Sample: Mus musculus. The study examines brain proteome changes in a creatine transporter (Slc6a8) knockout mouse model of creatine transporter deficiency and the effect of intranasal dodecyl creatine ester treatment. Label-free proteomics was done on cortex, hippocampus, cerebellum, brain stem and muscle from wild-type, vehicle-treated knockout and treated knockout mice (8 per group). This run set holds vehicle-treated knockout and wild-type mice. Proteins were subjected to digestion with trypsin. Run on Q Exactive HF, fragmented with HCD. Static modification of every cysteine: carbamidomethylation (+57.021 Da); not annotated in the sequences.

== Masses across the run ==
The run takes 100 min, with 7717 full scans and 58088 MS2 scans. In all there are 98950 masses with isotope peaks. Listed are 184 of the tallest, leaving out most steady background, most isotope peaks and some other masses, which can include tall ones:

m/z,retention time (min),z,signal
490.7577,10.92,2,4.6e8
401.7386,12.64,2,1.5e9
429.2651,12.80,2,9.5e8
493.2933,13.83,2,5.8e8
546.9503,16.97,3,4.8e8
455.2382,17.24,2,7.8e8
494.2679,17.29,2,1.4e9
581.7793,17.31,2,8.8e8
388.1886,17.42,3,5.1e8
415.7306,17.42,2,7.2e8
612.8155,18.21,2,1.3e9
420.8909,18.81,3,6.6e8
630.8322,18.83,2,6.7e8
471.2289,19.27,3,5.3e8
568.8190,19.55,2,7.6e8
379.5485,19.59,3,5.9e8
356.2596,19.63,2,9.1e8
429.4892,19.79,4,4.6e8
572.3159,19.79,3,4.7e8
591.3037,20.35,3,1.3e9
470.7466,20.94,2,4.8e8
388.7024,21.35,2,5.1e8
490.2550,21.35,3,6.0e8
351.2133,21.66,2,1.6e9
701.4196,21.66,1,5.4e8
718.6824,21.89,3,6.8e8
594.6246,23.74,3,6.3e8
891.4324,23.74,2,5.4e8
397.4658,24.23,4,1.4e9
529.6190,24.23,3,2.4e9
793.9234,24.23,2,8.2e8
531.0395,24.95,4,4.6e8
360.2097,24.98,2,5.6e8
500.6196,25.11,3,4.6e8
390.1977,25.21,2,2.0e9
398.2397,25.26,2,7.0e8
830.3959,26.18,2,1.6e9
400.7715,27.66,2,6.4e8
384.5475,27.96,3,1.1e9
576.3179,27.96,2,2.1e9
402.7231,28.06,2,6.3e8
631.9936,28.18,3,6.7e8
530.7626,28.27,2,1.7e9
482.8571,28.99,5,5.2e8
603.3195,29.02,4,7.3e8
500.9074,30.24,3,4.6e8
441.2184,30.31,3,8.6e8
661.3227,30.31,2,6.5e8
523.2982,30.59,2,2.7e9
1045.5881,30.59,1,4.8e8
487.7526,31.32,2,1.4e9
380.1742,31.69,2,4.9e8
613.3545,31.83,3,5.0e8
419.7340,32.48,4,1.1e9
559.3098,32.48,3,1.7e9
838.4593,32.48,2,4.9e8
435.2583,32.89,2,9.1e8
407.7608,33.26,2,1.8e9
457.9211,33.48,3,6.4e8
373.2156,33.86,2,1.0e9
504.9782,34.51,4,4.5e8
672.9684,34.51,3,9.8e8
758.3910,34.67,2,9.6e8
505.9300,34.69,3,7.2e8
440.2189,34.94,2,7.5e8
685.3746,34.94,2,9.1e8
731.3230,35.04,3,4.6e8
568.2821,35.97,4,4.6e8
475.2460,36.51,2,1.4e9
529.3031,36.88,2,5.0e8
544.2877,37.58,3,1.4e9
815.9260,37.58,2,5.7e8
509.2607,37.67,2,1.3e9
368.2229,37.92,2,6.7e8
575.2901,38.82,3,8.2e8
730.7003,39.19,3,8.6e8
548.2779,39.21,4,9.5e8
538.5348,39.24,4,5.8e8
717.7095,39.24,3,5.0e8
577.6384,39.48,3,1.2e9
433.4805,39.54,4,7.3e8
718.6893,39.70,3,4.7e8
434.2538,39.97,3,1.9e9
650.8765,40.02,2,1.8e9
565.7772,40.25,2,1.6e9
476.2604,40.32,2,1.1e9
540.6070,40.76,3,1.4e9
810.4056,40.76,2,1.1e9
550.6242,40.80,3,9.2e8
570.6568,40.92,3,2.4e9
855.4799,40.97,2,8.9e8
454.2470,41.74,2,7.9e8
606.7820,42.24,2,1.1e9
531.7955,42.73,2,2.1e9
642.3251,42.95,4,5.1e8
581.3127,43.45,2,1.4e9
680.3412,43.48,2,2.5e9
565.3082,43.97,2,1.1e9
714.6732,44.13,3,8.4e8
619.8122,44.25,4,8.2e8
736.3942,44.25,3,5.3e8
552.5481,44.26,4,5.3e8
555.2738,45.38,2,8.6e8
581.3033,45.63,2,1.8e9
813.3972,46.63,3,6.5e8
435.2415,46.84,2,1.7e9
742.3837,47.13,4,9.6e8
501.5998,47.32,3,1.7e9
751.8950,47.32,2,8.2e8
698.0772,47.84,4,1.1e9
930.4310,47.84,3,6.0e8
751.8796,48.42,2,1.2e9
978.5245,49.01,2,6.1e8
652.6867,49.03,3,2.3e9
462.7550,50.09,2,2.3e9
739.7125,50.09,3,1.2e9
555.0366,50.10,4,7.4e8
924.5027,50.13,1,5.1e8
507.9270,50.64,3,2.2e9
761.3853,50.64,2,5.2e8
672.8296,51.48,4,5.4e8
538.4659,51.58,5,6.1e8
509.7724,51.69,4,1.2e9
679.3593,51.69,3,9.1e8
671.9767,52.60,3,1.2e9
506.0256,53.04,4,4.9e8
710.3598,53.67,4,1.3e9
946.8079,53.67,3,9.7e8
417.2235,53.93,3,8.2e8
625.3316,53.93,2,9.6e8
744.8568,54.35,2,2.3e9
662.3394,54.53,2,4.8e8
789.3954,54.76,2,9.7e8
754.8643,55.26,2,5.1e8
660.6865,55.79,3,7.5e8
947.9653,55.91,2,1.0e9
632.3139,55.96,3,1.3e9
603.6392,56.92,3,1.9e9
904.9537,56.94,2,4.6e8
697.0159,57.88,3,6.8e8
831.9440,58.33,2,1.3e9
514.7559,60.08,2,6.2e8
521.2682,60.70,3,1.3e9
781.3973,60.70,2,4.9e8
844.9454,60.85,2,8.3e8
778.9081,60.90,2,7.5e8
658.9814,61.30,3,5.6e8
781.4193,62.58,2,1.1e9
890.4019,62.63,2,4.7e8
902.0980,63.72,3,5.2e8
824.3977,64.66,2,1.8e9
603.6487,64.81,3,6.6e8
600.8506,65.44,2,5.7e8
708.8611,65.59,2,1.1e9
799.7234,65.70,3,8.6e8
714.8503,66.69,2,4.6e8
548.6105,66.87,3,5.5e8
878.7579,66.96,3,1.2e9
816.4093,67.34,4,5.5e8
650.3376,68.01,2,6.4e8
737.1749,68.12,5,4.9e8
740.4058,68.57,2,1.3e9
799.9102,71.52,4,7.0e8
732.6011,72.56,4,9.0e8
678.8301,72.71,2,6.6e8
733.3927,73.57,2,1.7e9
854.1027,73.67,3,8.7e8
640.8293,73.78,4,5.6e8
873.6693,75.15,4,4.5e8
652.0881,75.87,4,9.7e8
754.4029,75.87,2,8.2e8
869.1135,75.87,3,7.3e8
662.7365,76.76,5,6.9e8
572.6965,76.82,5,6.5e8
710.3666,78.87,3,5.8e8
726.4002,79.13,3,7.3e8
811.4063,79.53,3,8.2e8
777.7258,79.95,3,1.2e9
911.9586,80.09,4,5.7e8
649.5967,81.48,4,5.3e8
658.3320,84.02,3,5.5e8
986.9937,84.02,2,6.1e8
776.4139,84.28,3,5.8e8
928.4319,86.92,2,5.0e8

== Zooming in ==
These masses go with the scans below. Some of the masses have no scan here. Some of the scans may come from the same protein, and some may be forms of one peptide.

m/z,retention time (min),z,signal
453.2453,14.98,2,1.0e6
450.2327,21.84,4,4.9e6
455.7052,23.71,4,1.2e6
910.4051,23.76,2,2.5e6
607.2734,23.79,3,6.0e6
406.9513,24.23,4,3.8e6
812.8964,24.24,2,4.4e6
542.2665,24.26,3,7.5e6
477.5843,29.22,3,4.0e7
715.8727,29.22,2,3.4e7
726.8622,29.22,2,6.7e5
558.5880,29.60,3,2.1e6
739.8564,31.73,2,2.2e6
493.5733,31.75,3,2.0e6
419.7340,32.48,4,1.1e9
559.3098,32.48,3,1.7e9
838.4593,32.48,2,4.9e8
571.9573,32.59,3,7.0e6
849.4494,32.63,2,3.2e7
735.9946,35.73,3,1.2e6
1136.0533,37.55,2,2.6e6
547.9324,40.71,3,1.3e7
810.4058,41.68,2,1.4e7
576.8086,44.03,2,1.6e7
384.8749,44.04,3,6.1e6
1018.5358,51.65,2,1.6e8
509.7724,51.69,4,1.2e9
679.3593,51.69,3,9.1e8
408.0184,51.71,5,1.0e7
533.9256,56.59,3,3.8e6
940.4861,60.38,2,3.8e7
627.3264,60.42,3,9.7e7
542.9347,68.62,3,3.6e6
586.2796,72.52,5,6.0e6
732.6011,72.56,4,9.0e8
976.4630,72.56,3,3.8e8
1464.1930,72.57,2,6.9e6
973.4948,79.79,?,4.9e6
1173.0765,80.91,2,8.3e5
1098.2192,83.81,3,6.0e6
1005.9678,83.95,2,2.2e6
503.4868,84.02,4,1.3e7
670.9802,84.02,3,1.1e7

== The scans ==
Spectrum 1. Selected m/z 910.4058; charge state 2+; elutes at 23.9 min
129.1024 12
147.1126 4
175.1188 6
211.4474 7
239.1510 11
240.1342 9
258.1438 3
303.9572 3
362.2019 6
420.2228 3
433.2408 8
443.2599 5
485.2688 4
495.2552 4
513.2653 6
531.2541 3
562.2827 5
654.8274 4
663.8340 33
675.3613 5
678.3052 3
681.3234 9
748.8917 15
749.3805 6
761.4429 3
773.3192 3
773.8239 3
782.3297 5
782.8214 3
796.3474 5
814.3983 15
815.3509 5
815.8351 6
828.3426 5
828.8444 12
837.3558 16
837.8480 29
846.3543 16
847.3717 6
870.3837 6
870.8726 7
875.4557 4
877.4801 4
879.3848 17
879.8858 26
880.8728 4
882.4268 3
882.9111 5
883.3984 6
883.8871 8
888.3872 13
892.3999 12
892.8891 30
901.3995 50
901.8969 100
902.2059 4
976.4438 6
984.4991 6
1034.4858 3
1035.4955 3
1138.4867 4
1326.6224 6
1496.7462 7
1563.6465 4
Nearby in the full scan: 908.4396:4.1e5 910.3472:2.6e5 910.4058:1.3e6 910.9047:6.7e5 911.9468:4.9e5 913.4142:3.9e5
Likeliest peptide: QKYEETQAELEASQK and a calcium ion in place of two protons (+37.947 Da), position not fixed by the fragments
Reliability: high, 90%
Fragment annotation: {"y1": 147.1126, "y3": 362.2019, "y4": 433.2408, "y5": 562.2827, "y6": 675.3613, "y8": 875.4557, "y13": 1563.6465, "y13 2+": 782.3297, "b3": 420.2228, "b13 2+": 773.3192, "b14 2+": 837.3558, "y1-H2O": 129.1024, "y2-NH3": 258.1438, "y13-NH3 2+": 773.8239, "y14-NH3 2+": 837.8480, "b2-H2O": 239.1510, "b2-NH3": 240.1342, "b14-H2O 2+": 828.3426, "b14-NH3 2+": 828.8444, "precursor-H2O 2+": 901.3995, "precursor-NH3 2+": 901.8969}

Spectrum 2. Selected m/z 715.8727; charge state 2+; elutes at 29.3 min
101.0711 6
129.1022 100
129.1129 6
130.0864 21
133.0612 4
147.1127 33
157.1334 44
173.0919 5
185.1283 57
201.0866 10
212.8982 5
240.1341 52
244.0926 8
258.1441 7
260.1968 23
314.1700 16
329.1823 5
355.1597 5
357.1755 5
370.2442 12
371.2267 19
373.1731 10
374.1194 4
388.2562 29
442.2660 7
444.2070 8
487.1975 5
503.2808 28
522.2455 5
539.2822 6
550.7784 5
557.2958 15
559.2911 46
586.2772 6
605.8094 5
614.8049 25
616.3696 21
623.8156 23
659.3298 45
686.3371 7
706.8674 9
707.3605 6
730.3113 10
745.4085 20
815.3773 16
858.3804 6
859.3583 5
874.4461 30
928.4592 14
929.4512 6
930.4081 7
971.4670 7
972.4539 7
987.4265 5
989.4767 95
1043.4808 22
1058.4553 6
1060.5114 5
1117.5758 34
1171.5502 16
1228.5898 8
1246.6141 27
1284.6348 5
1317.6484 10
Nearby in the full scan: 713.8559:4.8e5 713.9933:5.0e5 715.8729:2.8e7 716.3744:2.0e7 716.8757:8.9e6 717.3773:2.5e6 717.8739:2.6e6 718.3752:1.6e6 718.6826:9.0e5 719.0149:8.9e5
Likeliest peptide: IAEKDEEIDQLK
Reliability: very high, 99%
Fragment annotation: {"y1": 147.1127, "y2": 260.1968, "y3": 388.2562, "y4": 503.2808, "y5": 616.3696, "y6": 745.4085, "y7": 874.4461, "y8": 989.4767, "y9": 1117.5758, "y9 2+": 559.2911, "y10": 1246.6141, "y10 2+": 623.8156, "y11": 1317.6484, "y11 2+": 659.3298, "b2": 185.1283, "b3": 314.1700, "b4": 442.2660, "b5": 557.2958, "b6": 686.3371, "b7": 815.3773, "b8": 928.4592, "b9": 1043.4808, "b9 2+": 522.2455, "b10": 1171.5502, "b10 2+": 586.2772, "b11": 1284.6348, "y1-H2O": 129.1022, "y1-NH3": 130.0864, "y3-H2O": 370.2442, "y3-NH3": 371.2267, "y8-H2O": 971.4670, "y8-NH3": 972.4539, "y9-NH3 2+": 550.7784, "y10-H2O": 1228.5898, "y10-H2O 2+": 614.8049, "b5-H2O": 539.2822, "a2": 157.1334, "precursor-H2O 2+": 706.8674, "precursor-NH3 2+": 707.3605, "internal-AE-CO": 173.0919, "internal-AE": 201.0866, "internal-EK-H2O": 240.1341, "internal-DQ": 244.0926, "internal-EK": 258.1441, "internal-AEK": 329.1823, "internal-EKD-H2O": 355.1597, "internal-IDQ": 357.1755, "internal-EKD": 373.1731, "internal-DEE": 374.1194, "internal-AEKD": 444.2070, "Q immonium": 101.0711}

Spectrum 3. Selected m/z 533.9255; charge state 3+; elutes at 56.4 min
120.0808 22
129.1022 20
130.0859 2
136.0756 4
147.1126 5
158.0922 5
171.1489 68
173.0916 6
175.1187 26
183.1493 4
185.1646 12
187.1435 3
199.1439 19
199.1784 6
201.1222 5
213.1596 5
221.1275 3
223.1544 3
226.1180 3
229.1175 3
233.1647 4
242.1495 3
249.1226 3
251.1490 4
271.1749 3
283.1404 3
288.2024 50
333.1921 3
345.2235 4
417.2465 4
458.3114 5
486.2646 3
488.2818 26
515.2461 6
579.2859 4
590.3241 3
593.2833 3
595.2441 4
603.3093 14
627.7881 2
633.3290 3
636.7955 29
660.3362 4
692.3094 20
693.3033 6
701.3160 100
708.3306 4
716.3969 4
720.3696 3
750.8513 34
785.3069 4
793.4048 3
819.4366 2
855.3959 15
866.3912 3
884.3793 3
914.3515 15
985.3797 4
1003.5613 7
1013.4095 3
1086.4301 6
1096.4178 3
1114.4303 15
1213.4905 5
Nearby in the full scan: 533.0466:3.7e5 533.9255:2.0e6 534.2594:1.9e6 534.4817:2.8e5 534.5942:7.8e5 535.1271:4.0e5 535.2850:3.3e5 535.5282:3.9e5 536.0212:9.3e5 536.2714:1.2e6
Likeliest peptide: no reliable match

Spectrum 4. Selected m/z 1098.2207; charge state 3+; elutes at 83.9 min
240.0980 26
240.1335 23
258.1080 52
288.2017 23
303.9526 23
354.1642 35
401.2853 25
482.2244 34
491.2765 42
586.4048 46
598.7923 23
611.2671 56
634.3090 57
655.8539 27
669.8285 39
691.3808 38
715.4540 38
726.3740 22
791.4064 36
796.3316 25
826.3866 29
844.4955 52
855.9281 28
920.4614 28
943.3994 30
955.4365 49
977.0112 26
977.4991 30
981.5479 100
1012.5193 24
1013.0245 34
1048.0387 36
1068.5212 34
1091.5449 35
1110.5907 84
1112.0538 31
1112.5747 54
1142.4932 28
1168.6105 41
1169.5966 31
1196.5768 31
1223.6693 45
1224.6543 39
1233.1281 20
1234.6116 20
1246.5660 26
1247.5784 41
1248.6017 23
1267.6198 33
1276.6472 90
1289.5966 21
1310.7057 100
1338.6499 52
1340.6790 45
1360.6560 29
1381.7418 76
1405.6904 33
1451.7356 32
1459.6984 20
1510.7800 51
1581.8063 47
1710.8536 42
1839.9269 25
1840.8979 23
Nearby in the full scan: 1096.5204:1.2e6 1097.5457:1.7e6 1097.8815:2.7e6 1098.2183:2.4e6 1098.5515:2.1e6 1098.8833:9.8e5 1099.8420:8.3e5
Likeliest peptide: [-17.0265]-QIDQEKSELQASLEEAEASLEHEEGKILR
Reliability: high, 90%
Fragment annotation: {"y2": 288.2017, "y3": 401.2853, "y5": 586.4048, "y6": 715.4540, "y7": 844.4955, "y8": 981.5479, "y8 2+": 491.2765, "y9": 1110.5907, "y10": 1223.6693, "y11": 1310.7057, "y11 2+": 655.8539, "y12": 1381.7418, "y12 2+": 691.3808, "y13": 1510.7800, "y14": 1581.8063, "y14 2+": 791.4064, "y15": 1710.8536, "y15 2+": 855.9281, "y16": 1839.9269, "y16 2+": 920.4614, "y17 2+": 977.0112, "b23 2+": 1289.5966, "internal-QE-H2O": 240.0980, "internal-QE": 258.1080}

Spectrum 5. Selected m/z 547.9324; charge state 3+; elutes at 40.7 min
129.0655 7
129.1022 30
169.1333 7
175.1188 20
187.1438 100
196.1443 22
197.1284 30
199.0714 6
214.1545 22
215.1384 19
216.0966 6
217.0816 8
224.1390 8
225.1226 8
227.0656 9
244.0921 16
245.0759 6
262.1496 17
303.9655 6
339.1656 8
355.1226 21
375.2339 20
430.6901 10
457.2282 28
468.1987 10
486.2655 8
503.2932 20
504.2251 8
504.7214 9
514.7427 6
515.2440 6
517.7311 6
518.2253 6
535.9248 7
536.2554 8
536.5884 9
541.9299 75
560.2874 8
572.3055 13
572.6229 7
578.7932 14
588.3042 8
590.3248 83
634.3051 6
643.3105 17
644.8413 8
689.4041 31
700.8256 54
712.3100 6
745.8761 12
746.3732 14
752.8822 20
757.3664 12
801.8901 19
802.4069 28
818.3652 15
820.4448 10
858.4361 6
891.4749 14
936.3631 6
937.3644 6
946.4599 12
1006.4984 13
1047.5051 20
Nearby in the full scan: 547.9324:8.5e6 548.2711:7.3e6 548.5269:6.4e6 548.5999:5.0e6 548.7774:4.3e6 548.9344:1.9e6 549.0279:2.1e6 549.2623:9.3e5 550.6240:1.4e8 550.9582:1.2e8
Likeliest peptide: QLDEKDAMVSQLSR plus a sodium ion in place of a proton (+21.982 Da), site not determined
Reliability: high, 90%
Fragment annotation: {"y1": 175.1188, "y2": 262.1496, "y3": 375.2339, "y4": 503.2932, "y5": 590.3248, "y7": 820.4448, "y8": 891.4749, "y9 2+": 514.7427, "y10 2+": 578.7932, "y11 2+": 643.3105, "y12 2+": 700.8256, "y13 2+": 757.3664, "y4-NH3": 486.2655, "y11-H2O 2+": 634.3051, "b2-H2O": 224.1390, "b2-NH3": 225.1226, "b3-H2O": 339.1656, "b8-NH3": 936.3631, "b8-H2O 2+": 468.1987, "b9-H2O 2+": 517.7311, "b9-NH3 2+": 518.2253, "a2": 214.1545, "precursor-H2O 3+": 541.9299, "internal-SQ": 216.0966, "internal-DE-CO": 217.0816, "internal-DE-H2O": 227.0656, "internal-DE": 245.0759, "y9 2+ isotope": 515.2440, "b8-NH3 isotope": 937.3644}

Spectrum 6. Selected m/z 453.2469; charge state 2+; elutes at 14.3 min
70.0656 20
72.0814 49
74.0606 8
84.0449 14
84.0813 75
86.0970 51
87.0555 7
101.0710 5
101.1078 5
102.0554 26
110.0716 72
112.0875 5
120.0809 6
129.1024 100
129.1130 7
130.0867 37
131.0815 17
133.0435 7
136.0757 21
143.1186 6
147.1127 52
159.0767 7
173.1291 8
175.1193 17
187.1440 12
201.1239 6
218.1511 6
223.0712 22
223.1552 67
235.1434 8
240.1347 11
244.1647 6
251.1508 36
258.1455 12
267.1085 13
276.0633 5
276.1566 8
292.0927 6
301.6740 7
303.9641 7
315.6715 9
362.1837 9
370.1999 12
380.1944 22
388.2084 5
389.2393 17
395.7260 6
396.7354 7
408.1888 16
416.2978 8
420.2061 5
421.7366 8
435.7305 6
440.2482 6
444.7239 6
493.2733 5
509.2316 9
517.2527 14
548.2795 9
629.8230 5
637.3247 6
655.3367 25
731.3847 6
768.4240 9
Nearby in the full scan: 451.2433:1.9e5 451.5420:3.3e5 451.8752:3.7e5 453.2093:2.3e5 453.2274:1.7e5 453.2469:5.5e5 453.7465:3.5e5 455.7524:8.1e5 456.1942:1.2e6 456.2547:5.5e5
Likeliest peptide: HIHELEK
Reliability: very high, 99%
Fragment annotation: {"y1": 147.1127, "y2": 276.1566, "y3": 389.2393, "y5": 655.3367, "y6": 768.4240, "b2": 251.1508, "b3": 388.2084, "b4": 517.2527, "b5 2+": 315.6715, "b6 2+": 380.1944, "y1-H2O": 129.1024, "y1-NH3": 130.0867, "y2-H2O": 258.1455, "y5-H2O": 637.3247, "b3-H2O": 370.1999, "a2": 223.1552, "internal-HE": 267.1085, "internal-IHEL": 493.2733, "internal-HELE": 509.2316, "E-H2O immonium": 84.0449, "K-NH3 immonium": 84.0813, "L/I immonium": 86.0970, "K immonium": 101.1078, "E immonium": 102.0554, "H immonium": 110.0716}

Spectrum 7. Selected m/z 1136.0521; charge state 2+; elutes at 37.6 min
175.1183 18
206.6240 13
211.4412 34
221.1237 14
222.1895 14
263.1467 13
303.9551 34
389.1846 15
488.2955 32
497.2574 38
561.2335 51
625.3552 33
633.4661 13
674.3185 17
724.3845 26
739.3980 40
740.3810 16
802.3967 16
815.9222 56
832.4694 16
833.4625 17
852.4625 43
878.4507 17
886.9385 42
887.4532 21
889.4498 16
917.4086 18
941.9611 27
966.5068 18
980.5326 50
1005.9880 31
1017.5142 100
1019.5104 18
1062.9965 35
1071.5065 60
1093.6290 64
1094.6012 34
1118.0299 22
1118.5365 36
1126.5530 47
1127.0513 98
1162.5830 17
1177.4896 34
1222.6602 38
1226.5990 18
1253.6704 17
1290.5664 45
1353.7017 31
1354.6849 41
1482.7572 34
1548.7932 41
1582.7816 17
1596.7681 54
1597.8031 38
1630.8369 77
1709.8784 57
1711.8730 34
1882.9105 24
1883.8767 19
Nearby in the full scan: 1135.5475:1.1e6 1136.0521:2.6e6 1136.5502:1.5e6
Likeliest peptide: no confident match

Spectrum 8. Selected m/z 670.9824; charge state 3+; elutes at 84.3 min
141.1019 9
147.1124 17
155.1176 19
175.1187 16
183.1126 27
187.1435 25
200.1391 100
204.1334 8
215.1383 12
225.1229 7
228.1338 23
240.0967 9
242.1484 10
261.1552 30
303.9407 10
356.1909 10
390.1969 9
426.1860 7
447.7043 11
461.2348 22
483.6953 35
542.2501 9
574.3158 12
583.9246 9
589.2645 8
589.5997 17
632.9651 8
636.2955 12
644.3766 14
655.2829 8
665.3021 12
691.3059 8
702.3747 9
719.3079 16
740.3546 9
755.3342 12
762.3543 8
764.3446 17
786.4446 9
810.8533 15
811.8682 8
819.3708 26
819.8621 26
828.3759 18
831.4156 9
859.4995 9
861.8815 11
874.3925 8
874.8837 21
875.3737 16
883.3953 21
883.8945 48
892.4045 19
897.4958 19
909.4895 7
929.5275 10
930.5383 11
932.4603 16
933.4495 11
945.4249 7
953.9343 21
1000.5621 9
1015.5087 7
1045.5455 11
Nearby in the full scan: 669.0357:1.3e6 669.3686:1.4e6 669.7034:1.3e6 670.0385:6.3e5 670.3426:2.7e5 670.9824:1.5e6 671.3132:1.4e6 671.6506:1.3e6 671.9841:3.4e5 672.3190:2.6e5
Likeliest peptide: NLQQEISDLTEQIAEGGK plus a potassium ion in place of a proton (+37.956 Da), site not determined
Reliability: high, 90%
Fragment annotation: {"y1": 147.1124, "y2": 204.1334, "y3": 261.1552, "y4": 390.1969, "y5": 461.2348, "y6": 574.3158, "y7": 702.3747, "y8": 831.4156, "y9": 932.4603, "y10": 1045.5455, "y15 2+": 828.3759, "y16 2+": 892.4045, "y17 3+": 632.9651, "b2": 228.1338, "b3": 356.1909, "y14-H2O 2+": 755.3342, "y15-H2O 2+": 819.3708, "y15-NH3 2+": 819.8621, "y16-H2O 2+": 883.3953, "y16-NH3 2+": 883.8945, "a2": 200.1391, "precursor-NH3 3+": 665.3021, "internal-LT-CO": 187.1435, "internal-LT": 215.1383, "internal-LQ": 242.1484}

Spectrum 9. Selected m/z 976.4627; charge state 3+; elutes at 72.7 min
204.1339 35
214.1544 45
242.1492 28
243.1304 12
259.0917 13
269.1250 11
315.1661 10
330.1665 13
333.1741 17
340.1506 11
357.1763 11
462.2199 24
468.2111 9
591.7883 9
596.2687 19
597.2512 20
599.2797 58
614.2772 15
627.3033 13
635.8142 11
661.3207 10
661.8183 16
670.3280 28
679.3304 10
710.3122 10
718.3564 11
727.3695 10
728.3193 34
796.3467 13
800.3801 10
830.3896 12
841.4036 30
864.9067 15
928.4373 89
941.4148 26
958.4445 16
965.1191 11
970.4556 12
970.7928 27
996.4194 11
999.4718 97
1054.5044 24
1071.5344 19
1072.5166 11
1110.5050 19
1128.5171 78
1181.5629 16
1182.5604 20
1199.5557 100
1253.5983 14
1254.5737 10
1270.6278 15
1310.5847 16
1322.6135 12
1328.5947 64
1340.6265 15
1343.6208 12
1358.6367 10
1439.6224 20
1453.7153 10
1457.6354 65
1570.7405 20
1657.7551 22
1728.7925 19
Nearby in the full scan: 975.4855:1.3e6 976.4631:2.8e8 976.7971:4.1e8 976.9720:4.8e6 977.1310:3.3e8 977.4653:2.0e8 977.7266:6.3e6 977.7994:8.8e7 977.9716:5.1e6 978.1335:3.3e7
Likeliest peptide: QIDQEKSELQASLEEAEASLEHEEGK
Reliability: very high, 99%
Fragment annotation: {"y2": 204.1339, "y3": 333.1741, "y4": 462.2199, "y5": 599.2797, "y6": 728.3193, "y7": 841.4036, "y8": 928.4373, "y9": 999.4718, "y10": 1128.5171, "y11": 1199.5557, "y12": 1328.5947, "y13": 1457.6354, "y15": 1657.7551, "y16": 1728.7925, "y24 2+": 1343.6208, "b2": 242.1492, "b3": 357.1763, "b5": 614.2772, "b8": 958.4445, "b9": 1071.5344, "b11": 1270.6278, "b11 2+": 635.8142, "b12 2+": 679.3304, "y3-H2O": 315.1661, "y6-H2O": 710.3122, "y10-H2O": 1110.5050, "y12-H2O": 1310.5847, "y13-H2O": 1439.6224, "b3-NH3": 340.1506, "b4-NH3": 468.2111, "b5-H2O": 596.2687, "b5-NH3": 597.2512, "b8-NH3": 941.4148, "b9-NH3": 1054.5044, "b10-NH3": 1182.5604, "b10-NH3 2+": 591.7883, "b11-NH3": 1253.5983, "b11-NH3 2+": 627.3033, "b12-NH3": 1340.6265, "b12-H2O 2+": 670.3280, "b13-NH3": 1453.7153, "b13-NH3 2+": 727.3695, "a2": 214.1544, "precursor-H2O 3+": 970.4556, "precursor-NH3 3+": 970.7928, "internal-EE": 259.0917, "internal-SEL": 330.1665}

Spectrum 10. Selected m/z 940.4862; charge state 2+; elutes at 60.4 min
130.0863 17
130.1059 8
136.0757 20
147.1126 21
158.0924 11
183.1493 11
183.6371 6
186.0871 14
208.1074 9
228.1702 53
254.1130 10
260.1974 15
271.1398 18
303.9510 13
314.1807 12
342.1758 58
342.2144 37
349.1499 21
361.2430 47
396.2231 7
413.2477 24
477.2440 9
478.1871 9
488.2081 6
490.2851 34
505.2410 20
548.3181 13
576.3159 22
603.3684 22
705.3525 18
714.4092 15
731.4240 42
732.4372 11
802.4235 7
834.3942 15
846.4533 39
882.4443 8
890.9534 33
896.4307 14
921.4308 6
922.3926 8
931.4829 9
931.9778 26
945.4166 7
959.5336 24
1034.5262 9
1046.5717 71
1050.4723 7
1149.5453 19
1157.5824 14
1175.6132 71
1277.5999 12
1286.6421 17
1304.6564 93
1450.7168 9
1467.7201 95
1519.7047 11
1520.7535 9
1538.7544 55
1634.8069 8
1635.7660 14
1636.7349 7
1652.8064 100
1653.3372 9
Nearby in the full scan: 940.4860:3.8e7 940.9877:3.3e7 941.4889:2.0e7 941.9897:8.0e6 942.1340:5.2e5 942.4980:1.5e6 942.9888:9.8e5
Likeliest peptide: VKNAYEESLDQLETLK
Reliability: very high, 99%
Fragment annotation: {"y1": 147.1126, "y2": 260.1974, "y3": 361.2430, "y4": 490.2851, "y5": 603.3684, "y6": 731.4240, "y7": 846.4533, "y8": 959.5336, "y9": 1046.5717, "y10": 1175.6132, "y11": 1304.6564, "y12": 1467.7201, "y13": 1538.7544, "y14": 1652.8064, "y15 2+": 890.9534, "b2": 228.1702, "b3": 342.2144, "b4": 413.2477, "b5": 576.3159, "b6": 705.3525, "b7": 834.3942, "b8": 921.4308, "b9": 1034.5262, "b10": 1149.5453, "b11": 1277.5999, "b13": 1519.7047, "y1-NH3": 130.0863, "y6-NH3": 714.4092, "y10-H2O": 1157.5824, "y11-H2O": 1286.6421, "y12-NH3": 1450.7168, "y13-H2O": 1520.7535, "y14-H2O": 1634.8069, "y14-NH3": 1635.7660, "y15-NH3 2+": 882.4443, "b4-NH3": 396.2231, "a5": 548.3181, "precursor-H2O 2+": 931.4829, "precursor-NH3 2+": 931.9778, "internal-NA-CO": 158.0924, "internal-NA": 186.0871, "internal-KNA": 314.1807, "internal-NAY": 349.1499, "internal-KNAY": 477.2440, "Y immonium": 136.0757}

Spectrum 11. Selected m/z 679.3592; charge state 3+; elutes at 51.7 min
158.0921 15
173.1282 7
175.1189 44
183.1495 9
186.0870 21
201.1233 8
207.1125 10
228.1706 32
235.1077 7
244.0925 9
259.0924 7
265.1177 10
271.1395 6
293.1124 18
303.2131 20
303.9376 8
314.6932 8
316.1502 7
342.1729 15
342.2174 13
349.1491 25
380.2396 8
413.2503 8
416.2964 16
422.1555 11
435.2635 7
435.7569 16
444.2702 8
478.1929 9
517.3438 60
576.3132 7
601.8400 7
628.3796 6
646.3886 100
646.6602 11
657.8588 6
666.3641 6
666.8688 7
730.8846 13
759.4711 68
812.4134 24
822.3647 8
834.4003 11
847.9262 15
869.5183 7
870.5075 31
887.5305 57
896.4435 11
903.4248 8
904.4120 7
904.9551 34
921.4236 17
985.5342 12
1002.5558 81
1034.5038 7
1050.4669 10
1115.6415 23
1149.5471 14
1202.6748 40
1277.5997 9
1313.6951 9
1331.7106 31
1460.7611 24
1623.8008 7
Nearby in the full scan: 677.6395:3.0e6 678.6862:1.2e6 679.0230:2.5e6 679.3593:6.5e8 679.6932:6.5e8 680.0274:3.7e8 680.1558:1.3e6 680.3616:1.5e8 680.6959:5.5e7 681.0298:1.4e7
Against scan 10, the neutral mass is about 156.10 Da heavier. The peaks in common include that scan's b3, b4, b5, b7, b8, b9, b10 and b11. Moved by the same mass: that scan's y1 to 303.2131 (y2 here), y2 to 416.2964 (y3 here), y3 to 517.3438 (y4 here), y4 to 646.3886 (y5 here), y5 to 759.4711 (y6 here).
Likeliest peptide: VKNAYEESLDQLETLKR
Reliability: very high, 99%
Fragment annotation: {"y1": 175.1189, "y2": 303.2131, "y3": 416.2964, "y4": 517.3438, "y5": 646.3886, "y6": 759.4711, "y6 2+": 380.2396, "y7": 887.5305, "y7 2+": 444.2702, "y8": 1002.5558, "y9": 1115.6415, "y10": 1202.6748, "y10 2+": 601.8400, "y11": 1331.7106, "y11 2+": 666.3641, "y12": 1460.7611, "y12 2+": 730.8846, "y13 2+": 812.4134, "y14 2+": 847.9262, "y15 2+": 904.9551, "b2": 228.1706, "b3": 342.2174, "b4": 413.2503, "b5": 576.3132, "b7": 834.4003, "b8": 921.4236, "b9": 1034.5038, "b10": 1149.5471, "b11": 1277.5997, "y1-NH3": 158.0921, "y5-H2O": 628.3796, "y5-H2O 2+": 314.6932, "y7-H2O": 869.5183, "y7-NH3": 870.5075, "y7-H2O 2+": 435.2635, "y7-NH3 2+": 435.7569, "y8-NH3": 985.5342, "y11-H2O": 1313.6951, "y15-NH3 2+": 896.4435, "b8-H2O": 903.4248, "b8-NH3": 904.4120, "internal-SL-CO": 173.1282, "internal-NA": 186.0870, "internal-SL": 201.1233, "internal-AY-CO": 207.1125, "internal-AY": 235.1077, "internal-DQ": 244.0925, "internal-EE": 259.0924, "internal-YE-CO": 265.1177, "internal-YE": 293.1124, "internal-SLD": 316.1502, "internal-NAY": 349.1491, "internal-YEE": 422.1555, "internal-NAYE": 478.1929, "y11 2+ isotope": 666.8688}

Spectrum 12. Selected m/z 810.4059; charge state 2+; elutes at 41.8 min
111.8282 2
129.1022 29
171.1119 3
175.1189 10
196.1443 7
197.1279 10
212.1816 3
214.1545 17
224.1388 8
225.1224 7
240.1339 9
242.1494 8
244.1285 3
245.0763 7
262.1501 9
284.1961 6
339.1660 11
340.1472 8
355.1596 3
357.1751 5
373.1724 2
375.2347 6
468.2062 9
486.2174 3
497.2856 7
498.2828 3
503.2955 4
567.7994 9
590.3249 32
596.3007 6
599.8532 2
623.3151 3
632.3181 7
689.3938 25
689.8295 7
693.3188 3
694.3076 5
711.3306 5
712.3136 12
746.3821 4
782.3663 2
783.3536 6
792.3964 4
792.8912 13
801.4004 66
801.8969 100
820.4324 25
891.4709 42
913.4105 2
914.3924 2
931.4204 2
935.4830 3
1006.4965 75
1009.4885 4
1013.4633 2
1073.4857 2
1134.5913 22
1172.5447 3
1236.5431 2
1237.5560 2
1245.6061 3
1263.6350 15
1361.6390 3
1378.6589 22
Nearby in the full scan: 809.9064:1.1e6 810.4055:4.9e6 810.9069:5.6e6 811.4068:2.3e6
Against scan 5, the neutral mass is about 21.98 Da lighter. Shared peaks include scan 5's y1, y2, y3, y4, y5, y7 and y8. Moved by the same mass, divided by the ion's charge: that scan's y10 2+ to 567.7994, y11 2+ to 632.3181, y12 2+ to 689.8295, y13 2+ to 746.3821.
Likeliest peptide: QLDEKDAMVSQLSR
Reliability: very high, 99%
Fragment annotation: {"y1": 175.1189, "y2": 262.1501, "y3": 375.2347, "y4": 503.2955, "y5": 590.3249, "y6": 689.3938, "y7": 820.4324, "y8": 891.4709, "y9": 1006.4965, "y10": 1134.5913, "y10 2+": 567.7994, "y11": 1263.6350, "y11 2+": 632.3181, "y12": 1378.6589, "y12 2+": 689.8295, "y13 2+": 746.3821, "b2": 242.1494, "b3": 357.1751, "b4": 486.2174, "b8": 931.4204, "y11-H2O 2+": 623.3151, "y12-NH3": 1361.6390, "b2-H2O": 224.1388, "b2-NH3": 225.1224, "b3-H2O": 339.1660, "b3-NH3": 340.1472, "b4-H2O": 468.2062, "b5-H2O": 596.3007, "b6-H2O": 711.3306, "b6-NH3": 712.3136, "b7-H2O": 782.3663, "b7-NH3": 783.3536, "b8-H2O": 913.4105, "b8-NH3": 914.3924, "b9-NH3": 1013.4633, "a2": 214.1545, "precursor-H2O 2+": 801.4004, "precursor-NH3 2+": 801.8969, "internal-KD": 244.1285, "internal-DE": 245.0763, "internal-DEK-H2O": 355.1596, "internal-DEK": 373.1724}

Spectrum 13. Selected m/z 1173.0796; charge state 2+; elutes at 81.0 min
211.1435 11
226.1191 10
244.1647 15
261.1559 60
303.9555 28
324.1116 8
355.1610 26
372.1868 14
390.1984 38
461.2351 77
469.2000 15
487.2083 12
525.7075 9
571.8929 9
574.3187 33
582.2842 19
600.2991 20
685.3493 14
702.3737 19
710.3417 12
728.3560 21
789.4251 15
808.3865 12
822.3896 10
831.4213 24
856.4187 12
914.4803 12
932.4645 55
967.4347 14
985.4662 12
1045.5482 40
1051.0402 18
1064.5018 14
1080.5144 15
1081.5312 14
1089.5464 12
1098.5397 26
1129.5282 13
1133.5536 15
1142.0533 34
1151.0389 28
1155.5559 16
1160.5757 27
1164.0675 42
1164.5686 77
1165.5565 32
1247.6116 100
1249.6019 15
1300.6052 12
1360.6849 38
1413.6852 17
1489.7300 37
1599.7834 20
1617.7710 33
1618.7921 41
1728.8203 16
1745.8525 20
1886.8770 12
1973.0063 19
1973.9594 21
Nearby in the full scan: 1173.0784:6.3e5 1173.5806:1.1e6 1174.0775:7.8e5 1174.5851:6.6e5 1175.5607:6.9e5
Relative to scan 8, this peptide measures about 334.22 Da heavier. The peaks in common include scan 8's y3, y4, y5, y6, y7, y8, y9 and y10.
Likeliest peptide: EN[+0.9840]KNLQQEISDLTEQIAEGGK
Reliability: high, 95%
Fragment annotation: {"y3": 261.1559, "y4": 390.1984, "y5": 461.2351, "y6": 574.3187, "y7": 702.3737, "y8": 831.4213, "y9": 932.4645, "y10": 1045.5482, "y11": 1160.5757, "y12": 1247.6116, "y13": 1360.6849, "y14": 1489.7300, "y16": 1745.8525, "y19 2+": 1051.0402, "b4": 487.2083, "b5": 600.2991, "b6": 728.3560, "b7": 856.4187, "b8": 985.4662, "b9": 1098.5397, "b11": 1300.6052, "b12": 1413.6852, "b14 2+": 822.3896, "y4-H2O": 372.1868, "y7-NH3": 685.3493, "y15-H2O": 1599.7834, "y16-NH3": 1728.8203, "b3-H2O": 355.1610, "b4-H2O": 469.2000, "b5-H2O": 582.2842, "b6-H2O": 710.3417, "b8-H2O": 967.4347, "precursor-H2O 2+": 1164.0675, "precursor-NH3 2+": 1164.5686}

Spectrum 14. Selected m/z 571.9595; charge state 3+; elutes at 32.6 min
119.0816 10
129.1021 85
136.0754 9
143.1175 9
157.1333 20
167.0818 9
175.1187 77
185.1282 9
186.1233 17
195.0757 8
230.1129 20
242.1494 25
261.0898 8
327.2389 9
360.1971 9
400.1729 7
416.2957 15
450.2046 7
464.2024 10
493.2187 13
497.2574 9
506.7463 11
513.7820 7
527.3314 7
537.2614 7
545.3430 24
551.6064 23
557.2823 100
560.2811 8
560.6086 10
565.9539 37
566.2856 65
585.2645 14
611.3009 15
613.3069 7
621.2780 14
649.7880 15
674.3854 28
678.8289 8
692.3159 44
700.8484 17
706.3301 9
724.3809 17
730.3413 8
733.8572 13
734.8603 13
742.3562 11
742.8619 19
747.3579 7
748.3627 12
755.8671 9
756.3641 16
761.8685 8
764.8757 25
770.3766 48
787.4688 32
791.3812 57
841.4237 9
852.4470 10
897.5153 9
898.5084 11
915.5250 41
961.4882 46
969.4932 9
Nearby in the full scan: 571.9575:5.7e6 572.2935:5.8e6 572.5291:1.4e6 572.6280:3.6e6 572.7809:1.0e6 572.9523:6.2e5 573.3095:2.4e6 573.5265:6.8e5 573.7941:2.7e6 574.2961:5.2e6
Likeliest peptide: no reliable match

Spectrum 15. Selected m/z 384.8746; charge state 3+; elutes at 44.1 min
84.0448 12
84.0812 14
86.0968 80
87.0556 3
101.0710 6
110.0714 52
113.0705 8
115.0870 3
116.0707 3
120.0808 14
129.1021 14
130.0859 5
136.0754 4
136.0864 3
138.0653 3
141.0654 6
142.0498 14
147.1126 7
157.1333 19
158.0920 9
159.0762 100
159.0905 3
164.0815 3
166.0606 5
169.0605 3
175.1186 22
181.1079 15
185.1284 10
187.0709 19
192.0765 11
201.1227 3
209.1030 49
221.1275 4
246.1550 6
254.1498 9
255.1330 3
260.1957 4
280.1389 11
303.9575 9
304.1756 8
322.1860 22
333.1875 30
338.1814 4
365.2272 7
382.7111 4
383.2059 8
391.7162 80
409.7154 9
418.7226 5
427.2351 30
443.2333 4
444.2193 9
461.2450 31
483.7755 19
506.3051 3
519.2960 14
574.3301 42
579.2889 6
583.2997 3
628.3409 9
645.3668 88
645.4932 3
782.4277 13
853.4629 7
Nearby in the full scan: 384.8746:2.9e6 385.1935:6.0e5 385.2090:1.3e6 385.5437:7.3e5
Likeliest peptide: N[+0.9840]ALAHALQSAR
Reliability: very high, 99%
Fragment annotation: {"y1": 175.1186, "y2": 246.1550, "y3": 333.1875, "y4": 461.2450, "y5": 574.3301, "y6": 645.3668, "y7": 782.4277, "y7 2+": 391.7162, "y8": 853.4629, "y8 2+": 427.2351, "y9 2+": 483.7755, "y10 2+": 519.2960, "b2": 187.0709, "b6": 579.2889, "y1-NH3": 158.0920, "y4-H2O": 443.2333, "y4-NH3": 444.2193, "y6-NH3": 628.3409, "y7-H2O 2+": 382.7111, "y7-NH3 2+": 383.2059, "y8-NH3 2+": 418.7226, "b2-H2O": 169.0605, "a2": 159.0762, "internal-AL-CO": 157.1333, "internal-AH-CO": 181.1079, "internal-AL": 185.1284, "internal-AH": 209.1030, "internal-AHA": 280.1389, "internal-LAH": 322.1860, "Q-NH3 immonium": 84.0448, "L/I immonium": 86.0968, "Q immonium": 101.0710, "H immonium": 110.0714}

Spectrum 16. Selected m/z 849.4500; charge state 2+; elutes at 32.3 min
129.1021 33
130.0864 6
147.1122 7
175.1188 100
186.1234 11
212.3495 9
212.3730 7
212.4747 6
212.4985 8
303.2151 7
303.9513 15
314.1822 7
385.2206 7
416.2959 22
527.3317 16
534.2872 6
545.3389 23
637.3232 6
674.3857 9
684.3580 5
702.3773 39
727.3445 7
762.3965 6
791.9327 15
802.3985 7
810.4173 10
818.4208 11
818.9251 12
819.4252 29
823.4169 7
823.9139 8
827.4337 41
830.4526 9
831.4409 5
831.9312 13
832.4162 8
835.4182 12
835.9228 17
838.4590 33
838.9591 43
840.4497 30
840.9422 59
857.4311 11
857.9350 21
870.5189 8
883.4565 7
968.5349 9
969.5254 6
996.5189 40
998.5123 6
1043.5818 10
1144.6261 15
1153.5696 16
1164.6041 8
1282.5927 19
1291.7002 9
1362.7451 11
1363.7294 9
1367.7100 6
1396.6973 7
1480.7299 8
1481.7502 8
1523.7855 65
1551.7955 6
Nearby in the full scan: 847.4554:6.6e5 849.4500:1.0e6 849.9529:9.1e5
Likeliest peptide: unknown

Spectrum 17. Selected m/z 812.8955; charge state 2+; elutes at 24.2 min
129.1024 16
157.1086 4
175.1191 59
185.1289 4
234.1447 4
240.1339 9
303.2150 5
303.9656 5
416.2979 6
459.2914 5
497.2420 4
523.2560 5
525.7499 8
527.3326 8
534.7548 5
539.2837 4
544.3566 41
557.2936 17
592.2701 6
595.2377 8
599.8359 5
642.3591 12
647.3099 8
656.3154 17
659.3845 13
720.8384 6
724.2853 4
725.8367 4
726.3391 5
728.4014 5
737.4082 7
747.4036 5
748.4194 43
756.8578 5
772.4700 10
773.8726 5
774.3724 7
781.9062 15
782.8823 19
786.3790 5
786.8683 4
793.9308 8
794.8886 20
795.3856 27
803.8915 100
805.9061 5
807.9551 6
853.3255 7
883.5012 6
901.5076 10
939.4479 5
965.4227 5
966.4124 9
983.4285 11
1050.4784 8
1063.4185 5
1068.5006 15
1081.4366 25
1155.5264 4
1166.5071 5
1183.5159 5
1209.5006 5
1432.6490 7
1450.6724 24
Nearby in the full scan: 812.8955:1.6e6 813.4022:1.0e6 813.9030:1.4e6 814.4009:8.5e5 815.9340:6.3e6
Relative to scan 2, this peptide measures about 194.05 Da heavier. The peaks in common include scan 2's b2 and b5. Shifted by that mass, divided by the ion's charge: scan 2's y7 to 1068.5006 (y8 here), y8 to 1183.5159 (y9 here), y9 2+ to 656.3154 (y10 2+ here), y10 2+ to 720.8384 (y11 2+ here).
Likeliest peptide: IAEKDEEIDQLKR + a calcium ion in place of two protons (+37.947 Da) (site open)
Reliability: high, 90%
Fragment annotation: {"y1": 175.1191, "y2": 303.2150, "y3": 416.2979, "y4": 544.3566, "y5": 659.3845, "y6": 772.4700, "y7": 901.5076, "y8": 1068.5006, "y8 2+": 534.7548, "y9": 1183.5159, "y9 2+": 592.2701, "y10 2+": 656.3154, "y11 2+": 720.8384, "b2": 185.1289, "b5": 557.2936, "b6": 724.2853, "b7": 853.3255, "b8": 966.4124, "b9": 1081.4366, "b10": 1209.5006, "b12": 1450.6724, "b12 2+": 725.8367, "y1-H2O": 157.1086, "y4-NH3": 527.3326, "y5-NH3": 642.3591, "y7-H2O": 883.5012, "y8-H2O": 1050.4784, "y8-H2O 2+": 525.7499, "y9-NH3": 1166.5071, "y10-H2O 2+": 647.3099, "b5-H2O": 539.2837, "b9-H2O": 1063.4185, "b12-H2O": 1432.6490, "precursor-H2O 2+": 803.8915, "b12 2+ isotope": 726.3391}

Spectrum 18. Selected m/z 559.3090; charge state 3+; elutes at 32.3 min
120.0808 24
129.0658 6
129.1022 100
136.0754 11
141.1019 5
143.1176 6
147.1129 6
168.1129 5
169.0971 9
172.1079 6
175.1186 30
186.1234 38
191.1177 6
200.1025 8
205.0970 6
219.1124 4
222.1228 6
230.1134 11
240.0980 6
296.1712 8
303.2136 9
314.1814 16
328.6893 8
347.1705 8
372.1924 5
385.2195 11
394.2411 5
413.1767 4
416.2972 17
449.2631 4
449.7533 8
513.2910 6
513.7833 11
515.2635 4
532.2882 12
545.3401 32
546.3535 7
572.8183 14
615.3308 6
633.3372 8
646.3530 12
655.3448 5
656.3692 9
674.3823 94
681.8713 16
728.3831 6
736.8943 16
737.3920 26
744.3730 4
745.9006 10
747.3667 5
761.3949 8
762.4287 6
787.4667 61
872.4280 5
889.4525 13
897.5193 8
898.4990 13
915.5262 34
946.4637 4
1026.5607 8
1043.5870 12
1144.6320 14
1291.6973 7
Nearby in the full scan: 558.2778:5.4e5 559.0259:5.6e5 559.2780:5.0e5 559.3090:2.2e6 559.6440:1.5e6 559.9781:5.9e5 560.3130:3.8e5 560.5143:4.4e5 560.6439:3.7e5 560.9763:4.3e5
Likeliest peptide: GKQAFTQQIEELKR
Reliability: very high, 99%
Fragment annotation: {"y1": 175.1186, "y2": 303.2136, "y3": 416.2972, "y4": 545.3401, "y5": 674.3823, "y6": 787.4667, "y6 2+": 394.2411, "y7": 915.5262, "y8": 1043.5870, "y9": 1144.6320, "y9 2+": 572.8183, "y10": 1291.6973, "y10 2+": 646.3530, "y11 2+": 681.8713, "y12 2+": 745.9006, "b2": 186.1234, "b3": 314.1814, "b4": 385.2195, "b5": 532.2882, "b6": 633.3372, "b7": 761.3949, "b8": 889.4525, "y5-H2O": 656.3692, "y5-H2O 2+": 328.6893, "y7-H2O": 897.5193, "y7-NH3": 898.4990, "y7-H2O 2+": 449.2631, "y7-NH3 2+": 449.7533, "y8-NH3": 1026.5607, "y8-H2O 2+": 513.2910, "y8-NH3 2+": 513.7833, "y12-H2O 2+": 736.8943, "y12-NH3 2+": 737.3920, "b2-H2O": 168.1129, "b2-NH3": 169.0971, "b3-H2O": 296.1712, "b5-NH3": 515.2635, "b7-NH3": 744.3730, "b7-H2O 2+": 372.1924, "b8-NH3": 872.4280, "internal-QA-CO": 172.1079, "internal-AF-CO": 191.1177, "internal-QA": 200.1025, "internal-AF": 219.1124, "internal-TQ": 230.1134, "internal-QAF": 347.1705, "F immonium": 120.0808}

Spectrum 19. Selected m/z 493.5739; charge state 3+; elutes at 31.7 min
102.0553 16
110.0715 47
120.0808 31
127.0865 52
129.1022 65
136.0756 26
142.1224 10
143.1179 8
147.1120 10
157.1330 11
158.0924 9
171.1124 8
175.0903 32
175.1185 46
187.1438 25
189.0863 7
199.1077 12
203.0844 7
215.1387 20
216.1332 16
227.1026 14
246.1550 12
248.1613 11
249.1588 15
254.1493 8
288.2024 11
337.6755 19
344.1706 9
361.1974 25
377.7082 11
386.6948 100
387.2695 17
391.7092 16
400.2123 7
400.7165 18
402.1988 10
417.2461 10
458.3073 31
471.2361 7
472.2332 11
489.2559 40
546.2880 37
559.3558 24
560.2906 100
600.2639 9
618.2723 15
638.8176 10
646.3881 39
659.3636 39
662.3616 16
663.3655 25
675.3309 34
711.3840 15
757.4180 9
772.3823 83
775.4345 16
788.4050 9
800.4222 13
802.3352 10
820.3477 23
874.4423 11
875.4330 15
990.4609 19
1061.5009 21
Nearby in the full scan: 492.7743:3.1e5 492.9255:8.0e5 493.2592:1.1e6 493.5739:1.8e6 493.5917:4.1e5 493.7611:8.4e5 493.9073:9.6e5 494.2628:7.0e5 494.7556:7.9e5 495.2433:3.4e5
Likeliest peptide: AMSKAN[+0.9840]SEVAQWR
Reliability: very high, 99%
Fragment annotation: {"y1": 175.1185, "y2": 361.1974, "y4": 560.2906, "y5": 659.3636, "y6": 788.4050, "y7": 875.4330, "y9": 1061.5009, "y11 2+": 638.8176, "b2": 203.0844, "b8": 820.3477, "b10": 990.4609, "y1-NH3": 158.0924, "y2-NH3": 344.1706, "y3-NH3": 472.2332, "b5-H2O": 471.2361, "b8-H2O": 802.3352, "a2": 175.0903, "internal-SKAN[+0.9840]": 402.1988, "E immonium": 102.0553}

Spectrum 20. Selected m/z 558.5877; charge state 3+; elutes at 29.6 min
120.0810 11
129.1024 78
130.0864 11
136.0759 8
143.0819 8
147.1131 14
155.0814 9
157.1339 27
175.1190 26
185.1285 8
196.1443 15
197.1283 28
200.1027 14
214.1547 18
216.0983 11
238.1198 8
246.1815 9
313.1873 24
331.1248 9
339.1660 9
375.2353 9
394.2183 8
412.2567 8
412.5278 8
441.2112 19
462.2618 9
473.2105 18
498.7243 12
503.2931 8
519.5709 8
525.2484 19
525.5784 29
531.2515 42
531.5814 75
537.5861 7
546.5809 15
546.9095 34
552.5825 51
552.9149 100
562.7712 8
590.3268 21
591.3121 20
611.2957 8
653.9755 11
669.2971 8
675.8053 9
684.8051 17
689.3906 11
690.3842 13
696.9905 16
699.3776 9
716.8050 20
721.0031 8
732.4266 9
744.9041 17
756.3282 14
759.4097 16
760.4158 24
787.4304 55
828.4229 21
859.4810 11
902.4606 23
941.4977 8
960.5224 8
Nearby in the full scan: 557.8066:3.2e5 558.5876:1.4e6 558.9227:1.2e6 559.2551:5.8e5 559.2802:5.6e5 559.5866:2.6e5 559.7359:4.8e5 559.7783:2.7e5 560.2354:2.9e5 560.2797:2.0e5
Likeliest peptide: QLDEKDAM[+15.9949]VSQLSR plus a calcium ion in place of two protons (+37.947 Da), site not determined
Reliability: low, 40%
Fragment annotation: {"y1": 175.1190, "y3": 375.2353, "y4": 503.2931, "y5": 590.3268, "y6": 689.3906, "y12 2+": 716.8050, "y12-CH4SO 2+": 684.8051, "b3-H2O": 339.1660, "a2": 214.1547, "precursor-H2O 3+": 552.5825, "precursor-NH3 3+": 552.9149}

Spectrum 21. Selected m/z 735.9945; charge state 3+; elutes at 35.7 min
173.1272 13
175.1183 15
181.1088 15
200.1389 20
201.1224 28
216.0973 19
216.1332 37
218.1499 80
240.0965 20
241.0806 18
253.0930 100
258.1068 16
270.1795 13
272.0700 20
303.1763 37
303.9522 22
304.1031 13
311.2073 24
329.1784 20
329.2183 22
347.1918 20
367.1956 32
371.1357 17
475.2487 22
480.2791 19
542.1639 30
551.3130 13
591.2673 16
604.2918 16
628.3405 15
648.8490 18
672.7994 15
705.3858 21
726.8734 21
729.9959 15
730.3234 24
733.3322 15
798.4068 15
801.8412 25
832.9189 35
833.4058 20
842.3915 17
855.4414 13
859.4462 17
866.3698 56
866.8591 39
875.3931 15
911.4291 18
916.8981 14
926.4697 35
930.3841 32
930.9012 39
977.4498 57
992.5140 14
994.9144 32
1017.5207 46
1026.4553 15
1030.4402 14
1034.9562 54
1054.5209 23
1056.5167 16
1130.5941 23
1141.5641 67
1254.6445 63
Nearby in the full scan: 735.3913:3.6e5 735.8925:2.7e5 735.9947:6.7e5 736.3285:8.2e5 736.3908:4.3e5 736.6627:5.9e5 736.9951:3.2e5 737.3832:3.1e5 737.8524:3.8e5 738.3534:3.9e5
Likeliest peptide: not identified

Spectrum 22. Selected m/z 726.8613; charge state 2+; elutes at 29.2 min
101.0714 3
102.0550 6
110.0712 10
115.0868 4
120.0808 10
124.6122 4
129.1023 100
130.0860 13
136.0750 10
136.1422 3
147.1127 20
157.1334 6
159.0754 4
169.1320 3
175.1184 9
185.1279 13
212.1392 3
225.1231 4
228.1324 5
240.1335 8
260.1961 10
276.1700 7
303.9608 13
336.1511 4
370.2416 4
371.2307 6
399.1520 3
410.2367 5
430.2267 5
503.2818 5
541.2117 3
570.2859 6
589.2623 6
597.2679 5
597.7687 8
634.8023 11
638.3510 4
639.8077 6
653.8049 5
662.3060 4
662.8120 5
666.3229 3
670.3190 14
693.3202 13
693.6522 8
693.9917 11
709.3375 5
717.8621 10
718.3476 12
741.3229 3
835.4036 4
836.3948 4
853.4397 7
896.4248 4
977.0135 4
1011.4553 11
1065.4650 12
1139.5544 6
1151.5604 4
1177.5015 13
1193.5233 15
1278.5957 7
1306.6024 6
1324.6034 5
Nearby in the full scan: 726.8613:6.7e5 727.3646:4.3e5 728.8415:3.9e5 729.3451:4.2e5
Against scan 2, this peptide measures about 21.98 Da heavier. Recurring here: that scan's b2, y1, y2 and y4. Moved by the same mass, divided by the ion's charge: that scan's b9 to 1065.4650, b10 to 1193.5233, b10 2+ to 597.2679, b11 to 1306.6024, y7 to 896.4248.
Likeliest peptide: IAEKDEEIDQLK with a sodium ion in place of a proton (+21.982 Da) (unlocalised)
Reliability: high, 90%
Fragment annotation: {"y1": 147.1127, "y2": 260.1961, "y4": 503.2818, "y7": 896.4248, "y8": 1011.4553, "y9": 1139.5544, "y9 2+": 570.2859, "y10 2+": 634.8023, "y11 2+": 670.3190, "b2": 185.1279, "b9": 1065.4650, "b10": 1193.5233, "b10 2+": 597.2679, "b11": 1306.6024, "b11 2+": 653.8049, "y1-H2O": 129.1023, "y1-NH3": 130.0860, "y3-H2O": 370.2416, "y3-NH3": 371.2307, "a2": 157.1334, "precursor-H2O 2+": 717.8621, "precursor-NH3 2+": 718.3476, "Q immonium": 101.0714, "E immonium": 102.0550}

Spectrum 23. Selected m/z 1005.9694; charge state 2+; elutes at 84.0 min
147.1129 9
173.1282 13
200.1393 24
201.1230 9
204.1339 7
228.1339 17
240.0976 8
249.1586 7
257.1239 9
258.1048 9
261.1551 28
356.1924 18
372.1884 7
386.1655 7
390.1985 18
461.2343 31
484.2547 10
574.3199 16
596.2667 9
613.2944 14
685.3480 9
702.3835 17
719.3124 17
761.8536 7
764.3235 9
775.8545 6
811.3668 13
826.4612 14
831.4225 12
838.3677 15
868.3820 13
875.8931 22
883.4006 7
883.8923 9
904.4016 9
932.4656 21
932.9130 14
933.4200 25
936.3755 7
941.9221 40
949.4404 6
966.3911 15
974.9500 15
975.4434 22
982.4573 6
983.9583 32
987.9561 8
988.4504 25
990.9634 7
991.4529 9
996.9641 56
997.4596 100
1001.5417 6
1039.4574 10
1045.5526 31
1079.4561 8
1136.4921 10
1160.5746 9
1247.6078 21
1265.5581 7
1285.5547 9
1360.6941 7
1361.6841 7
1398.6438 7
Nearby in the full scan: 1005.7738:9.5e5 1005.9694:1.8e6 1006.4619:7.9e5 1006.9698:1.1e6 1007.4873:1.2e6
The same neutral mass as scan 8, in a different charge state and at about the same time. A modification may sit on another residue here, which would move the fragments between the two sites. Shared peaks include that scan's y3, y4, y5, y6, y7, y8, y9 and y10.
Likeliest peptide: NLQQEISDLTEQIAEGGK with a calcium ion in place of two protons (+37.947 Da); the site is not settled
Reliability: high, 90%
Fragment annotation: {"y1": 147.1129, "y2": 204.1339, "y3": 261.1551, "y4": 390.1985, "y5": 461.2343, "y6": 574.3199, "y7": 702.3835, "y8": 831.4225, "y9": 932.4656, "y10": 1045.5526, "y11": 1160.5746, "y12": 1247.6078, "y13": 1360.6941, "b2": 228.1339, "b3": 356.1924, "b4": 484.2547, "b6": 764.3235, "b8": 966.3911, "b9": 1079.4561, "y4-H2O": 372.1884, "y7-NH3": 685.3480, "y16-H2O 2+": 883.4006, "y16-NH3 2+": 883.8923, "a2": 200.1393, "precursor-H2O 2+": 996.9641, "precursor-NH3 2+": 997.4596, "internal-IS-CO": 173.1282, "internal-IS": 201.1230, "internal-QQ": 257.1239}

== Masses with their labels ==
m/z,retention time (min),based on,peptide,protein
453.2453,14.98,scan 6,HIHELEK,Myh4 (or a close relative)
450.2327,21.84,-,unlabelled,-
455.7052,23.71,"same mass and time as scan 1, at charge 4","QKYEETQAELEASQK, carrying a calcium ion in place of two protons (+37.947 Da) at an undetermined site",Myh4
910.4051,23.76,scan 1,QKYEETQAELEASQK + a calcium ion in place of two protons (+37.947 Da) (site open),Myh4
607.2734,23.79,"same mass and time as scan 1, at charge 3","QKYEETQAELEASQK and a calcium ion in place of two protons (+37.947 Da), position not fixed by the fragments",Myh4
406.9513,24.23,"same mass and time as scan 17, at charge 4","IAEKDEEIDQLKR plus a calcium ion in place of two protons (+37.947 Da), site not determined",Myh4 (or a close relative)
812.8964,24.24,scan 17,"IAEKDEEIDQLKR and a calcium ion in place of two protons (+37.947 Da), position not fixed by the fragments",Myh4 (or a close relative)
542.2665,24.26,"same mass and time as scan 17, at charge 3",IAEKDEEIDQLKR with a calcium ion in place of two protons (+37.947 Da); the site is not settled,Myh4 (or a close relative)
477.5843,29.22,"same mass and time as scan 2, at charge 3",IAEKDEEIDQLK,Myh4 (or a close relative)
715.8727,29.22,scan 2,IAEKDEEIDQLK,Myh4 (or a close relative)
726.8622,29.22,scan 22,"IAEKDEEIDQLK, carrying a sodium ion in place of a proton (+21.982 Da) at an undetermined site",Myh4 (or a close relative)
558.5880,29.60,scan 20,"QLDEKDAM[+15.9949]VSQLSR, carrying a calcium ion in place of two protons (+37.947 Da) at an undetermined site (only a guess)","Myh4, if the peptide is right"
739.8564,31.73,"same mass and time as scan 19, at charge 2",AMSKAN[+0.9840]SEVAQWR,Myh4 (or a close relative)
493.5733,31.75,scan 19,AMSKAN[+0.9840]SEVAQWR,Myh4 (or a close relative)
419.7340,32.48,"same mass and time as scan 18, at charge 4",GKQAFTQQIEELKR,Myh4 (or a close relative)
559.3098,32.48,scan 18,GKQAFTQQIEELKR,Myh4 (or a close relative)
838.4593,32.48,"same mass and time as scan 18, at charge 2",GKQAFTQQIEELKR,Myh4 (or a close relative)
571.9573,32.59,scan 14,unlabelled,-
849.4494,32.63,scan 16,unlabelled,-
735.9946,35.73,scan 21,unlabelled,-
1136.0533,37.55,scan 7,unlabelled,-
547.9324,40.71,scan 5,"QLDEKDAMVSQLSR and a sodium ion in place of a proton (+21.982 Da), position not fixed by the fragments",Myh4
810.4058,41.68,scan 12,QLDEKDAMVSQLSR,Myh4
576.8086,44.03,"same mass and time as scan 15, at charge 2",N[+0.9840]ALAHALQSAR,Myh4 (or a close relative)
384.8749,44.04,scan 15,N[+0.9840]ALAHALQSAR,Myh4 (or a close relative)
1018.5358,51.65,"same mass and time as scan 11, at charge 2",VKNAYEESLDQLETLKR,Myh4
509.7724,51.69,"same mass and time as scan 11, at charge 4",VKNAYEESLDQLETLKR,Myh4
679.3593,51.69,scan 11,VKNAYEESLDQLETLKR,Myh4
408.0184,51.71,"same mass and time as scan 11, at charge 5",VKNAYEESLDQLETLKR,Myh4
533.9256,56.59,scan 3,unlabelled,-
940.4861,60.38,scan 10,VKNAYEESLDQLETLK,Myh4
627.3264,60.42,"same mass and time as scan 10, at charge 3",VKNAYEESLDQLETLK,Myh4
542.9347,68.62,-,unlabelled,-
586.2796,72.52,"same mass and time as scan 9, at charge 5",QIDQEKSELQASLEEAEASLEHEEGK,Myh4
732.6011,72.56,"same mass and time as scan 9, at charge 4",QIDQEKSELQASLEEAEASLEHEEGK,Myh4
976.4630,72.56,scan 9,QIDQEKSELQASLEEAEASLEHEEGK,Myh4
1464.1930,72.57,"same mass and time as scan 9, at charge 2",QIDQEKSELQASLEEAEASLEHEEGK,Myh4
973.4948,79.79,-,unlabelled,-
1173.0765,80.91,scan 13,EN[+0.9840]KNLQQEISDLTEQIAEGGK,Myh4 (or a close relative)
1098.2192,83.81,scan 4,[-17.0265]-QIDQEKSELQASLEEAEASLEHEEGKILR,Myh4
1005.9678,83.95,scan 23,NLQQEISDLTEQIAEGGK with a calcium ion in place of two protons (+37.947 Da) (unlocalised),Myh4 (or a close relative)
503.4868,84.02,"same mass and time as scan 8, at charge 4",NLQQEISDLTEQIAEGGK with a potassium ion in place of a proton (+37.956 Da) (unlocalised),Myh4 (or a close relative)
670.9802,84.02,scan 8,"NLQQEISDLTEQIAEGGK, carrying a potassium ion in place of a proton (+37.956 Da) at an undetermined site",Myh4 (or a close relative)

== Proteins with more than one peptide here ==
- Scans 1, 2, 4, 5, 6, 8, 9, 10, 11, 12, 13, 15, 17, 18, 19, 22 and 23: 14 peptides of Myosin-4 (Myh4, Q5SX39). These scans cover residues 1294-1321, 1331-1341, 1364-1376, 1462-1476, 1488-1532, 1536-1564 and 1580-1592 of its 1939 residues. 8 of the peptides could also come from a close relative. Scan 20 may belong here too.